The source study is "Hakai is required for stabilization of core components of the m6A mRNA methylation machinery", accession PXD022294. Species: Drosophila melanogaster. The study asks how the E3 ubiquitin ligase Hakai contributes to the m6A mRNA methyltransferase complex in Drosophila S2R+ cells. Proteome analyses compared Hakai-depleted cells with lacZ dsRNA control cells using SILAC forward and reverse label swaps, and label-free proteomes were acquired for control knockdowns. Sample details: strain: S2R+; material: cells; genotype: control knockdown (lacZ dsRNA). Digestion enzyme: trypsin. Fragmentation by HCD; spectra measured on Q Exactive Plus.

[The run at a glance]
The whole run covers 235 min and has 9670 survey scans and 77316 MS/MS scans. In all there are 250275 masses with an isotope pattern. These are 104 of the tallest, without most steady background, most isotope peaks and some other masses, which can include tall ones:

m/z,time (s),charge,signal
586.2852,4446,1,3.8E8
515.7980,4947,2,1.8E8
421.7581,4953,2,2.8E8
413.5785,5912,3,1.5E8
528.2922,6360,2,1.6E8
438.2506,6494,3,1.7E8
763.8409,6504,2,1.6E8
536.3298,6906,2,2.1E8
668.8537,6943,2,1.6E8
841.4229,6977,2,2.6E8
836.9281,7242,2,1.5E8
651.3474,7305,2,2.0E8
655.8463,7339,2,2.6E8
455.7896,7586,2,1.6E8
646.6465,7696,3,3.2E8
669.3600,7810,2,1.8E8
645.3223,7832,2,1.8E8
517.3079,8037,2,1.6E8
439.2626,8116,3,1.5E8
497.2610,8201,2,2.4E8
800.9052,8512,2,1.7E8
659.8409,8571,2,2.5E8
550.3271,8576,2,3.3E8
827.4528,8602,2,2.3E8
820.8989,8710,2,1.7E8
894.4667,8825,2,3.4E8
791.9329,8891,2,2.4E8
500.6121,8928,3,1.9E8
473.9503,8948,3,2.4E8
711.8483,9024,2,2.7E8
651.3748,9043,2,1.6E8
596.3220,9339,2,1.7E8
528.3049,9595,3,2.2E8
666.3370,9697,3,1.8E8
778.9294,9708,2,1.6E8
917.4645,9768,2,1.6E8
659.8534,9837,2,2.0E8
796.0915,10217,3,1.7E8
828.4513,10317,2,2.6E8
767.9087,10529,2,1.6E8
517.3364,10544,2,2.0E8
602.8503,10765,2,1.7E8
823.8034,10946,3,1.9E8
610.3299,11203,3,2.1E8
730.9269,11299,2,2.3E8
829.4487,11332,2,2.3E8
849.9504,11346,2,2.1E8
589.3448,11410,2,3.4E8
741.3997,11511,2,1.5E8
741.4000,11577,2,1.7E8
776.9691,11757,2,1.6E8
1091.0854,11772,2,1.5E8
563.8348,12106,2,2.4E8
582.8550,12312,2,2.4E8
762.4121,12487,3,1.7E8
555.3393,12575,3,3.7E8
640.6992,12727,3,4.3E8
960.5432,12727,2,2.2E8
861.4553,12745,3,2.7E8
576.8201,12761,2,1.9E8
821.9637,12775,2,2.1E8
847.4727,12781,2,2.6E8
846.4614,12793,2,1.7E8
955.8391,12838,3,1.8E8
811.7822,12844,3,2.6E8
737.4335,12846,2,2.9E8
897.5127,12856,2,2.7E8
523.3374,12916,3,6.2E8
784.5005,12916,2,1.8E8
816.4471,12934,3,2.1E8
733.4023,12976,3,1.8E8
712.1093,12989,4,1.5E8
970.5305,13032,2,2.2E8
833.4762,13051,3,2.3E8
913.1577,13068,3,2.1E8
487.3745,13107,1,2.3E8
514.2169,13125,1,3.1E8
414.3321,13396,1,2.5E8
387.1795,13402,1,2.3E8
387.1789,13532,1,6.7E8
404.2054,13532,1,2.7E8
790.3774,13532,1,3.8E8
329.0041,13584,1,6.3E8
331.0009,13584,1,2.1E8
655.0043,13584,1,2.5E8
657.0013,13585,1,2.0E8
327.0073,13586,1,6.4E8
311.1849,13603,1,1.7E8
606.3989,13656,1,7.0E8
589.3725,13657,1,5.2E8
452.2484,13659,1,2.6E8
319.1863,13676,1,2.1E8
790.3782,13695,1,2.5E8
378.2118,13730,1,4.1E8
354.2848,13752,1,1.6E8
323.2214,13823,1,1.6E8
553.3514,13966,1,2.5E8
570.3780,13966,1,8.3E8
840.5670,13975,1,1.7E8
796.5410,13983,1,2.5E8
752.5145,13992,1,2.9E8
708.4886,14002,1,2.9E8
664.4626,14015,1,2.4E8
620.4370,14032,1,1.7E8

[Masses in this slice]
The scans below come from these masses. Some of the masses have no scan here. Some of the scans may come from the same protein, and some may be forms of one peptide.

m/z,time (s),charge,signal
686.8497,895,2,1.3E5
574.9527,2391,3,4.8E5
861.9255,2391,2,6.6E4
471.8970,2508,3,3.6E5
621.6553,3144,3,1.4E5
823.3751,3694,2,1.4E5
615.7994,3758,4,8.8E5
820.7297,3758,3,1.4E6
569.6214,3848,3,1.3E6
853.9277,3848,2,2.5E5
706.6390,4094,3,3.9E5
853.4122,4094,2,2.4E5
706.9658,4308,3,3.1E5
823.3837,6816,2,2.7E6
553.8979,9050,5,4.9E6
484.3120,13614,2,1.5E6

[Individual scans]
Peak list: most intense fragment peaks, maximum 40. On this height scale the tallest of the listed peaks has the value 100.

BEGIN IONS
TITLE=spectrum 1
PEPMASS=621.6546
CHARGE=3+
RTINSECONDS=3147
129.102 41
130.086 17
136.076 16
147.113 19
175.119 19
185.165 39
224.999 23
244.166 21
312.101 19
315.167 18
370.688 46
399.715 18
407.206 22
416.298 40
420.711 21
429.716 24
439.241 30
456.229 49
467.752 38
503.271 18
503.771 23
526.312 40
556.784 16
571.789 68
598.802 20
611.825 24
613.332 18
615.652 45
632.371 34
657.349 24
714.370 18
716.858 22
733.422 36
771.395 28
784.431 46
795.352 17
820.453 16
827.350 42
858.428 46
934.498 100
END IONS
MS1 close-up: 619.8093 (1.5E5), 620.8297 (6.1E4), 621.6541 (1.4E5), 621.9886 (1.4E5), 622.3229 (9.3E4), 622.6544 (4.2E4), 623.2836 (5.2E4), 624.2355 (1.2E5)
Assignment: RQLQMGGSAGGSTTDIRK (high, 99%)
Source protein: YLP motif-containing protein 1 (ZAP3, Q9W2Y5)
Peaks accounted for:
- y1-H2O, 129.10
- y1-NH3, 130.09
- y1, 147.11
- y3, 416.30
- b8-H2O²⁺, 420.71
- b8²⁺, 429.72
- y8²⁺, 439.24
- b9-H2O²⁺, 456.23
- y9²⁺, 467.75
- y10²⁺, 503.27
- y10²⁺ M+1, 503.77
- b4, 526.31
- prec-H2O³⁺, 615.65
- y5, 632.37
- b5, 657.35
- b6, 714.37
- y6, 733.42
- b7, 771.40
- y7, 820.45
- b8, 858.43
- y9, 934.50

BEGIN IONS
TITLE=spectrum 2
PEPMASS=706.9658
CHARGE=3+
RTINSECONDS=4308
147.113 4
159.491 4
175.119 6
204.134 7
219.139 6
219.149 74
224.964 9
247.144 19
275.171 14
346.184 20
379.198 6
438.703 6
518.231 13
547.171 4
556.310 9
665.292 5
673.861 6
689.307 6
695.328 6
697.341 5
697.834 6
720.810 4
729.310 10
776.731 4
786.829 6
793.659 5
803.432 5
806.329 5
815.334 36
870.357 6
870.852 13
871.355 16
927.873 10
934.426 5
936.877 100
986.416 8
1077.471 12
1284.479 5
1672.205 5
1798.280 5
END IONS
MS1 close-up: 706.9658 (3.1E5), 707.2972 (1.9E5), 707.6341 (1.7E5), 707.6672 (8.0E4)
Assignment: FVDQGDQDHGSGPNFGN(deam)GNR (high, 98%)
Source protein: a variant or close relative of YLP motif-containing protein 1 (ZAP3, Q9W2Y5)
Peaks accounted for:
- y1, 175.12
- a2, 219.15
- b2, 247.14
- y3, 346.18
- y8²⁺, 438.70
- y5, 518.23
- y14²⁺, 729.31
- y15²⁺, 786.83
- y16-H2O²⁺, 806.33
- y16²⁺, 815.33
- y17-H2O²⁺, 870.36
- y17-NH3²⁺, 870.85
- y17-NH3²⁺ M+1, 871.36
- y18-H2O²⁺, 927.87
- y18²⁺, 936.88
- y19²⁺, 986.42
- y11, 1077.47

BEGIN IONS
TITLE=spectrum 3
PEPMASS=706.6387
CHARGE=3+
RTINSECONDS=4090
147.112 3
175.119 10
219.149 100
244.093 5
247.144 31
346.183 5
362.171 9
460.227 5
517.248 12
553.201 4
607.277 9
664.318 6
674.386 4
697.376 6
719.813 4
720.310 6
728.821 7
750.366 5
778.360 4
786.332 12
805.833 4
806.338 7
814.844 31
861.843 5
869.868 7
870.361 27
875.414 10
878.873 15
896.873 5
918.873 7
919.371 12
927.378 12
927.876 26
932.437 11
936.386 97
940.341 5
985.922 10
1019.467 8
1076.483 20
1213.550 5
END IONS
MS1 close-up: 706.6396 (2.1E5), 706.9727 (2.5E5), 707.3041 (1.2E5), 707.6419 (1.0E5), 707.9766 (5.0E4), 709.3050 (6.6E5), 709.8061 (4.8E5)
Relative to scan 2, the neutral mass is about 0.98 Da lighter. The peaks in common include scan 2's b2, y1 and y3. Shifted by that mass, divided by the ion's charge: scan 2's y5 to 517.25, y11 to 1076.48, y14²⁺ to 728.82, y15²⁺ to 786.33, y16²⁺ to 814.84.
Assignment: FVDQGDQDHGSGPNFGNGNR (high, 99%)
Source protein: a variant or close relative of YLP motif-containing protein 1 (ZAP3, Q9W2Y5)
Peaks accounted for:
- y1, 175.12
- a2, 219.15
- internal-DQ, 244.09
- b2, 247.14
- y3, 346.18
- b3, 362.17
- y4, 460.23
- y5, 517.25
- y12²⁺, 607.28
- y6, 664.32
- y14-H2O²⁺, 719.81
- y14-NH3²⁺, 720.31
- y14²⁺, 728.82
- y7, 778.36
- y15²⁺, 786.33
- y16-H2O²⁺, 805.83
- y16-NH3²⁺, 806.34
- y16²⁺, 814.84
- y17-H2O²⁺, 869.87
- y17-NH3²⁺, 870.36
- y8, 875.41
- y17²⁺, 878.87
- y18-H2O²⁺, 927.38
- y18-NH3²⁺, 927.88
- y9, 932.44
- y18²⁺, 936.39
- y19²⁺, 985.92
- y10, 1019.47
- y11, 1076.48
- y12, 1213.55

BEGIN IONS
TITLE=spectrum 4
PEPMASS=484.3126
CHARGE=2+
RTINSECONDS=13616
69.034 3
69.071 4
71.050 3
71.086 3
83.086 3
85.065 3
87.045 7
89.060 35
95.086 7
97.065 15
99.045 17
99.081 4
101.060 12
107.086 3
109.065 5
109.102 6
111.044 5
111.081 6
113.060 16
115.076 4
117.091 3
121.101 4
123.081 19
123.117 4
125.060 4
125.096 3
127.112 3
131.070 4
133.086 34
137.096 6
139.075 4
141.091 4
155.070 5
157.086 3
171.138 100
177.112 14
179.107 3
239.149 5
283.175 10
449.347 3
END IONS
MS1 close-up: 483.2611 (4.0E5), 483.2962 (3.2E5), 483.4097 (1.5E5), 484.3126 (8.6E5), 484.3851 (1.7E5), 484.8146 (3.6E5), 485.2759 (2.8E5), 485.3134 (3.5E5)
Assignment: not identified

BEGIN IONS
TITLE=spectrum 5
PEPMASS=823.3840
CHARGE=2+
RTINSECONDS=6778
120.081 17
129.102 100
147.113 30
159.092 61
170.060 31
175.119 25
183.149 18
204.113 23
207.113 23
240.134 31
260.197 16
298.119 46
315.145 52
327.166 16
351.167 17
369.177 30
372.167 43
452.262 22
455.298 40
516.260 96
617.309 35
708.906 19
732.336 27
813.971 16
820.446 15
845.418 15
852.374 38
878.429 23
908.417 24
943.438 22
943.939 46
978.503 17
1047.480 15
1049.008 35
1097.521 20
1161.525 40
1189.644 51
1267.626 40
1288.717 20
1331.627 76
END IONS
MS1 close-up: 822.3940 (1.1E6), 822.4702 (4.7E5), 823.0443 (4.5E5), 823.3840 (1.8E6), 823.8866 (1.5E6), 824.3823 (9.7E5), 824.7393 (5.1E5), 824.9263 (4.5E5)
Assignment: WQGINSDIDTPPM(ox)R (high, 99%)
Source protein: YLP motif-containing protein 1 (ZAP3, Q9W2Y5)
Peaks accounted for:
- immonium W, 159.09
- y1, 175.12
- b2-NH3, 298.12
- b2, 315.15
- b3, 372.17
- y4-CH4SO, 452.26
- y4, 516.26
- y5, 617.31
- y6, 732.34
- y7, 845.42
- y9, 1047.48
- y10-CH4SO, 1097.52
- y10, 1161.53
- y12-CH4SO, 1267.63
- y12, 1331.63

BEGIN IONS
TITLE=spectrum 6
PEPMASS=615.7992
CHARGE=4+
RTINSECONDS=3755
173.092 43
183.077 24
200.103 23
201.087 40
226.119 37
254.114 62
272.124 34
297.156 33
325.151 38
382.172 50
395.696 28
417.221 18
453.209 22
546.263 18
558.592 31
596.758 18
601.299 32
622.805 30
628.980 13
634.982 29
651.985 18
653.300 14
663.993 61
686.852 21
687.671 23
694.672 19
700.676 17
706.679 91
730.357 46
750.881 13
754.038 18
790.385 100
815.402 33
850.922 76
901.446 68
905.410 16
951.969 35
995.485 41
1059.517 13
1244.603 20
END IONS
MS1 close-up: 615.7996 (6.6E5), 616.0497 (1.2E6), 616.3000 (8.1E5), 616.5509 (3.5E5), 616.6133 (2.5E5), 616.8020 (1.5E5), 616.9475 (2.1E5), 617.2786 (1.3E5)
Assignment: EAAAGASTTAEQKPNKDPFEGQGR (high, 99%)
Source protein: YLP motif-containing protein 1 (ZAP3, Q9W2Y5)
Peaks accounted for:
- a2, 173.09
- b2-H2O, 183.08
- internal-AAG, 200.10
- b2, 201.09
- b3-H2O, 254.11
- b3, 272.12
- b4-H2O, 325.15
- b5-H2O, 382.17
- y7²⁺, 395.70
- y4, 417.22
- y8²⁺, 453.21
- y5, 546.26
- y16³⁺, 601.30
- y11²⁺, 622.81
- y17³⁺, 634.98
- y18³⁺, 663.99
- y12²⁺, 686.85
- y19³⁺, 687.67
- y20³⁺, 706.68
- y21³⁺, 730.36
- y13²⁺, 750.88
- y22³⁺, 754.04
- y7, 790.39
- y14²⁺, 815.40
- y15²⁺, 850.92
- y16²⁺, 901.45
- y8, 905.41
- y17²⁺, 951.97
- y18²⁺, 995.49
- y20²⁺, 1059.52
- y11, 1244.60

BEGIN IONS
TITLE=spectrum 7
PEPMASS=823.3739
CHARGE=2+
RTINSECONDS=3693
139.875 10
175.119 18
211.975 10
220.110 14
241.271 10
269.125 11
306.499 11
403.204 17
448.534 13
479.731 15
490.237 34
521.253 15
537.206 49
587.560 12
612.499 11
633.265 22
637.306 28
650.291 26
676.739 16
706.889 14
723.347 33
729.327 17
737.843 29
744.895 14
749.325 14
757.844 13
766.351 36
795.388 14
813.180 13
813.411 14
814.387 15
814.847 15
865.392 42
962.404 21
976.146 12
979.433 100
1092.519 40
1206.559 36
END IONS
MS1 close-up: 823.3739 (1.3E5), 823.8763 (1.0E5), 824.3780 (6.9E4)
Assignment: GGGPGNNINNNFSNNR (high, 99%)
Source protein: YLP motif-containing protein 1 (ZAP3, Q9W2Y5)
Peaks accounted for:
- y1, 175.12
- b4, 269.13
- y3, 403.20
- y4, 490.24
- b7-NH3, 537.21
- y5, 637.31
- b8-NH3, 650.29
- y13-NH3²⁺, 729.33
- y13²⁺, 737.84
- y14-NH3²⁺, 757.84
- y14²⁺, 766.35
- y7, 865.39
- y8-NH3, 962.40
- y8, 979.43
- y9, 1092.52
- y10, 1206.56

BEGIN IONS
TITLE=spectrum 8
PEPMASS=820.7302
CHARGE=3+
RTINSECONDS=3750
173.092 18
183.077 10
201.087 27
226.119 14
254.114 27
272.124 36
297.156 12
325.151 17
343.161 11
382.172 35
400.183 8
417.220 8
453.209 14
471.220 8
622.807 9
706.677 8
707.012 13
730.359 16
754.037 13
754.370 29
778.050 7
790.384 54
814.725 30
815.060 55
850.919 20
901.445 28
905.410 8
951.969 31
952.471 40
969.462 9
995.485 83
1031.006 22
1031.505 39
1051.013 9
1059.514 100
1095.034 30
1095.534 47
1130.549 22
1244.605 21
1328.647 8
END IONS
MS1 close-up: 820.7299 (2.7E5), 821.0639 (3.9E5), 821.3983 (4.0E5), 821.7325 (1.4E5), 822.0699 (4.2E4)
Same neutral mass as scan 6, at another charge and at about the same time. Shared peaks include that scan's y11²⁺, y15²⁺, y16²⁺, y17²⁺, y18²⁺, y20²⁺, y21³⁺ and y22³⁺.
Assignment: EAAAGASTTAEQKPNKDPFEGQGR (high, 99%)
Source protein: YLP motif-containing protein 1 (ZAP3, Q9W2Y5)
Peaks accounted for:
- a2, 173.09
- b2-H2O, 183.08
- b2, 201.09
- b3-H2O, 254.11
- b3, 272.12
- b4-H2O, 325.15
- b4, 343.16
- b5-H2O, 382.17
- b5, 400.18
- y4, 417.22
- y8²⁺, 453.21
- b6, 471.22
- y11²⁺, 622.81
- y21³⁺, 730.36
- y22³⁺, 754.04
- y22³⁺ M+1, 754.37
- y7, 790.38
- prec-H2O³⁺, 814.73
- prec-NH3³⁺, 815.06
- y15²⁺, 850.92
- y16²⁺, 901.45
- y8, 905.41
- y17²⁺, 951.97
- y17²⁺ M+1, 952.47
- y18²⁺, 995.49
- y19²⁺, 1031.01
- y19²⁺ M+1, 1031.51
- y20²⁺, 1059.51
- y21²⁺, 1095.03
- y21²⁺ M+1, 1095.53
- y22²⁺, 1130.55
- y11, 1244.61

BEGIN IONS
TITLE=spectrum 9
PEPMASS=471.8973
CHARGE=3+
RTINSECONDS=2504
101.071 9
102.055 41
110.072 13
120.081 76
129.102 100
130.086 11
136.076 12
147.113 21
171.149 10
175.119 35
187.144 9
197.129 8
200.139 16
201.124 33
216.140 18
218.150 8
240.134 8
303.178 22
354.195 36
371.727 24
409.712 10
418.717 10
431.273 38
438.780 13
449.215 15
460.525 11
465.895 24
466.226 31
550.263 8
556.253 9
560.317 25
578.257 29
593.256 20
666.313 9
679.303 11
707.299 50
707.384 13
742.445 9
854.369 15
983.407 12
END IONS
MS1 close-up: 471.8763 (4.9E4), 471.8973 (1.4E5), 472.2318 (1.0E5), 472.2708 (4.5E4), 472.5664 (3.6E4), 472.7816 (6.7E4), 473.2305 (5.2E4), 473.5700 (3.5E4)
Assignment: RYEEEFEKQR (high, 99%)
Source protein: YLP motif-containing protein 1 (ZAP3, Q9W2Y5)
Peaks accounted for:
- immonium Q, 101.07
- immonium E, 102.06
- immonium F, 120.08
- immonium Y, 136.08
- y1, 175.12
- y3²⁺, 216.14
- y2, 303.18
- y5²⁺, 354.20
- y6-H2O²⁺, 409.71
- y6²⁺, 418.72
- y3, 431.27
- b3, 449.22
- prec-H2O³⁺, 465.90
- prec-NH3³⁺, 466.23
- a4, 550.26
- b8²⁺, 556.25
- y4, 560.32
- b4, 578.26
- a5, 679.30
- b5, 707.30
- y5, 707.38
- b6, 854.37
- b7, 983.41

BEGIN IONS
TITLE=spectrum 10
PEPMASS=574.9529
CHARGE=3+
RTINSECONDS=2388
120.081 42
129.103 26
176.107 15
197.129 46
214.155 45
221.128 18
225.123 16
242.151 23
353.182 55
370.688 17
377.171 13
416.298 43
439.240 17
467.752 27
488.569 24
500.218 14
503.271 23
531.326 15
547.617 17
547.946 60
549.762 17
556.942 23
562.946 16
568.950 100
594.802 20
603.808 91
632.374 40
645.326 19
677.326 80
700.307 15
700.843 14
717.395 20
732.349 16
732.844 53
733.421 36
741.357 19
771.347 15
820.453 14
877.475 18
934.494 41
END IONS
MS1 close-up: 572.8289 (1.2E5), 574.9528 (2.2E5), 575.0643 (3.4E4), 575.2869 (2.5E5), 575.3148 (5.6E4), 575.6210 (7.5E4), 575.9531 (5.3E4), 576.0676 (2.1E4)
Relative to scan 1, the neutral mass is about 140.11 Da lighter. The peaks in common include scan 1's y3, y5, y6, y7, y8²⁺, y9, y9²⁺ and y10²⁺.
Assignment: QLQM(ox)GGSAGGSTTDIRK (high, 99%)
Source protein: YLP motif-containing protein 1 (ZAP3, Q9W2Y5)
Peaks accounted for:
- y1-H2O, 129.10
- a2, 214.16
- b2-NH3, 225.12
- b2, 242.15
- b3-NH3, 353.18
- y3, 416.30
- y8²⁺, 439.24
- y9²⁺, 467.75
- b4-NH3, 500.22
- y10²⁺, 503.27
- y4, 531.33
- prec-H2O³⁺, 568.95
- y13-H2O²⁺, 594.80
- y13²⁺, 603.81
- y5, 632.37
- y14-CH4SO²⁺, 645.33
- y14²⁺, 677.33
- b7-H2O, 700.31
- y15-H2O²⁺, 732.35
- y15-NH3²⁺, 732.84
- y6, 733.42
- y15²⁺, 741.36
- b8-H2O, 771.35
- y7, 820.45
- y8, 877.48
- y9, 934.49

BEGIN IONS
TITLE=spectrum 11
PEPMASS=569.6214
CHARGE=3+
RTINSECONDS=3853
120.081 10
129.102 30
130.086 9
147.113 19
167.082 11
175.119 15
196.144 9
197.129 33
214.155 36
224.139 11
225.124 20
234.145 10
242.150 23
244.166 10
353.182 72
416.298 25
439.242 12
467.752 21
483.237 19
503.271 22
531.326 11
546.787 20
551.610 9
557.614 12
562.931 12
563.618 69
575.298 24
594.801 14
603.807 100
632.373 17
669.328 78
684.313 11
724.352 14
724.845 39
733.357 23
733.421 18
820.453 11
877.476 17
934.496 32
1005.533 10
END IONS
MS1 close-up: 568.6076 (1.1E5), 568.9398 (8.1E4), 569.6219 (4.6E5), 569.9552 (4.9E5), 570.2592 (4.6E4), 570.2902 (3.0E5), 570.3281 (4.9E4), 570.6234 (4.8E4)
Compared with scan 10, the neutral mass is about 15.99 Da lighter. Shared peaks include scan 10's y6, y7, y8, y8²⁺, y9, y9²⁺, y10²⁺ and y13²⁺. Shifted by that mass, divided by the ion's charge: that scan's y14²⁺ to 669.33, y15²⁺ to 733.36.
Assignment: QLQMGGSAGGSTTDIRK (high, 99%)
Source protein: YLP motif-containing protein 1 (ZAP3, Q9W2Y5)
Peaks accounted for:
- y1-H2O, 129.10
- y1-NH3, 130.09
- y1, 147.11
- a2, 214.16
- b2-H2O, 224.14
- b2-NH3, 225.12
- b2, 242.15
- b3-NH3, 353.18
- y3, 416.30
- y8²⁺, 439.24
- y9²⁺, 467.75
- b4-H2O, 483.24
- y10²⁺, 503.27
- y4, 531.33
- y11²⁺, 546.79
- prec-H2O³⁺, 563.62
- y12²⁺, 575.30
- y13-H2O²⁺, 594.80
- y13²⁺, 603.81
- y5, 632.37
- y14²⁺, 669.33
- b7-H2O, 684.31
- y15-H2O²⁺, 724.35
- y15-NH3²⁺, 724.85
- y15²⁺, 733.36
- y6, 733.42
- y7, 820.45
- y8, 877.48
- y9, 934.50
- y10, 1005.53

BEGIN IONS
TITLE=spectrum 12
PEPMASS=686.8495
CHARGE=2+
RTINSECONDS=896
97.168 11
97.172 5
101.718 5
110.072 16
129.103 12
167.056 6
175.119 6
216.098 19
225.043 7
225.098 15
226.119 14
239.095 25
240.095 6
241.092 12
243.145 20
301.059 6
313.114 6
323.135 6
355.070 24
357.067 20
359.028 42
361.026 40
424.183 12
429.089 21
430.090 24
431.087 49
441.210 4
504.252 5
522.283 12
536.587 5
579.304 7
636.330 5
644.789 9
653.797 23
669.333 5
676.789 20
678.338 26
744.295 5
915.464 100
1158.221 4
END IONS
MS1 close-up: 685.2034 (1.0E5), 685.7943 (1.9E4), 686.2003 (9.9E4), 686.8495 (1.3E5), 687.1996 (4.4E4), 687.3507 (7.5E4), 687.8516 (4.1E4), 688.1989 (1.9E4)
Assignment: TNNKPNSIQNSR (high, 99%)
Source protein: YLP motif-containing protein 1 (ZAP3, Q9W2Y5)
Peaks accounted for:
- y1, 175.12
- b2, 216.10
- b3-NH3, 313.11
- b4-NH3, 441.21
- y4, 504.25
- y9²⁺, 522.28
- y10²⁺, 579.30
- y11²⁺, 636.33
- b6, 669.33
- prec-NH3²⁺, 678.34
- y8, 915.46

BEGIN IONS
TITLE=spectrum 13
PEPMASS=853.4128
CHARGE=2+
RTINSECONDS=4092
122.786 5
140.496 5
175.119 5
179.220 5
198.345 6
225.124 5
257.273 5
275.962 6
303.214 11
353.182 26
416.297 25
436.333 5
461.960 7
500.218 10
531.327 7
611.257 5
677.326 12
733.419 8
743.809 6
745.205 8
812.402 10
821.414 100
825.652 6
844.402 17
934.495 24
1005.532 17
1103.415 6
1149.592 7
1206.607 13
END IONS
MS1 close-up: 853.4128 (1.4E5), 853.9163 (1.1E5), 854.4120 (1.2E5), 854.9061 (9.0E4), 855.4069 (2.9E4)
Relative to scan 10, this peptide measures about 17.03 Da lighter. Recurring here: scan 10's y3, y4, y6, y9 and y14²⁺. Shifted by that mass: scan 10's b2 to 225.12.
Assignment: (pyro)-QLQM(ox)GGSAGGSTTDIRK (high, 99%)
Source protein: YLP motif-containing protein 1 (ZAP3, Q9W2Y5)
Peaks accounted for:
- b2, 225.12
- y2, 303.21
- b3, 353.18
- y3, 416.30
- b4, 500.22
- y4, 531.33
- y14²⁺, 677.33
- y6, 733.42
- prec-CH4SO²⁺, 821.41
- prec-H2O²⁺, 844.40
- y9, 934.50
- y10, 1005.53
- y12, 1149.59
- y13, 1206.61

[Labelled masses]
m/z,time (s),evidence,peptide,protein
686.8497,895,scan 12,TNNKPNSIQNSR,ZAP3
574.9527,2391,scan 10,QLQM(ox)GGSAGGSTTDIRK,ZAP3
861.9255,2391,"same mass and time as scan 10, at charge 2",QLQM(ox)GGSAGGSTTDIRK,ZAP3
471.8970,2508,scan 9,RYEEEFEKQR,ZAP3
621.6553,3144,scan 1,RQLQMGGSAGGSTTDIRK,ZAP3
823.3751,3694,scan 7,GGGPGNNINNNFSNNR,ZAP3
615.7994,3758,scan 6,EAAAGASTTAEQKPNKDPFEGQGR,ZAP3
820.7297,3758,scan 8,EAAAGASTTAEQKPNKDPFEGQGR,ZAP3
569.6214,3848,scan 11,QLQMGGSAGGSTTDIRK,ZAP3
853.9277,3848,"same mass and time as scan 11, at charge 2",QLQMGGSAGGSTTDIRK,ZAP3
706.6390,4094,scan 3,FVDQGDQDHGSGPNFGNGNR,a variant or close relative of ZAP3
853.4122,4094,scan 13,(pyro)-QLQM(ox)GGSAGGSTTDIRK,ZAP3
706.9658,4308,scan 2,FVDQGDQDHGSGPNFGN(deam)GNR,a variant or close relative of ZAP3
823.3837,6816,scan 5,WQGINSDIDTPPM(ox)R,ZAP3
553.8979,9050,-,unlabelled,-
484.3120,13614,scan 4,unlabelled,-

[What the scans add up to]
- Scans 1, 2, 3, 5, 6, 7, 8, 9, 10, 11, 12 and 13: 8 peptides of YLP motif-containing protein 1 (ZAP3, Q9W2Y5) or of its close relatives.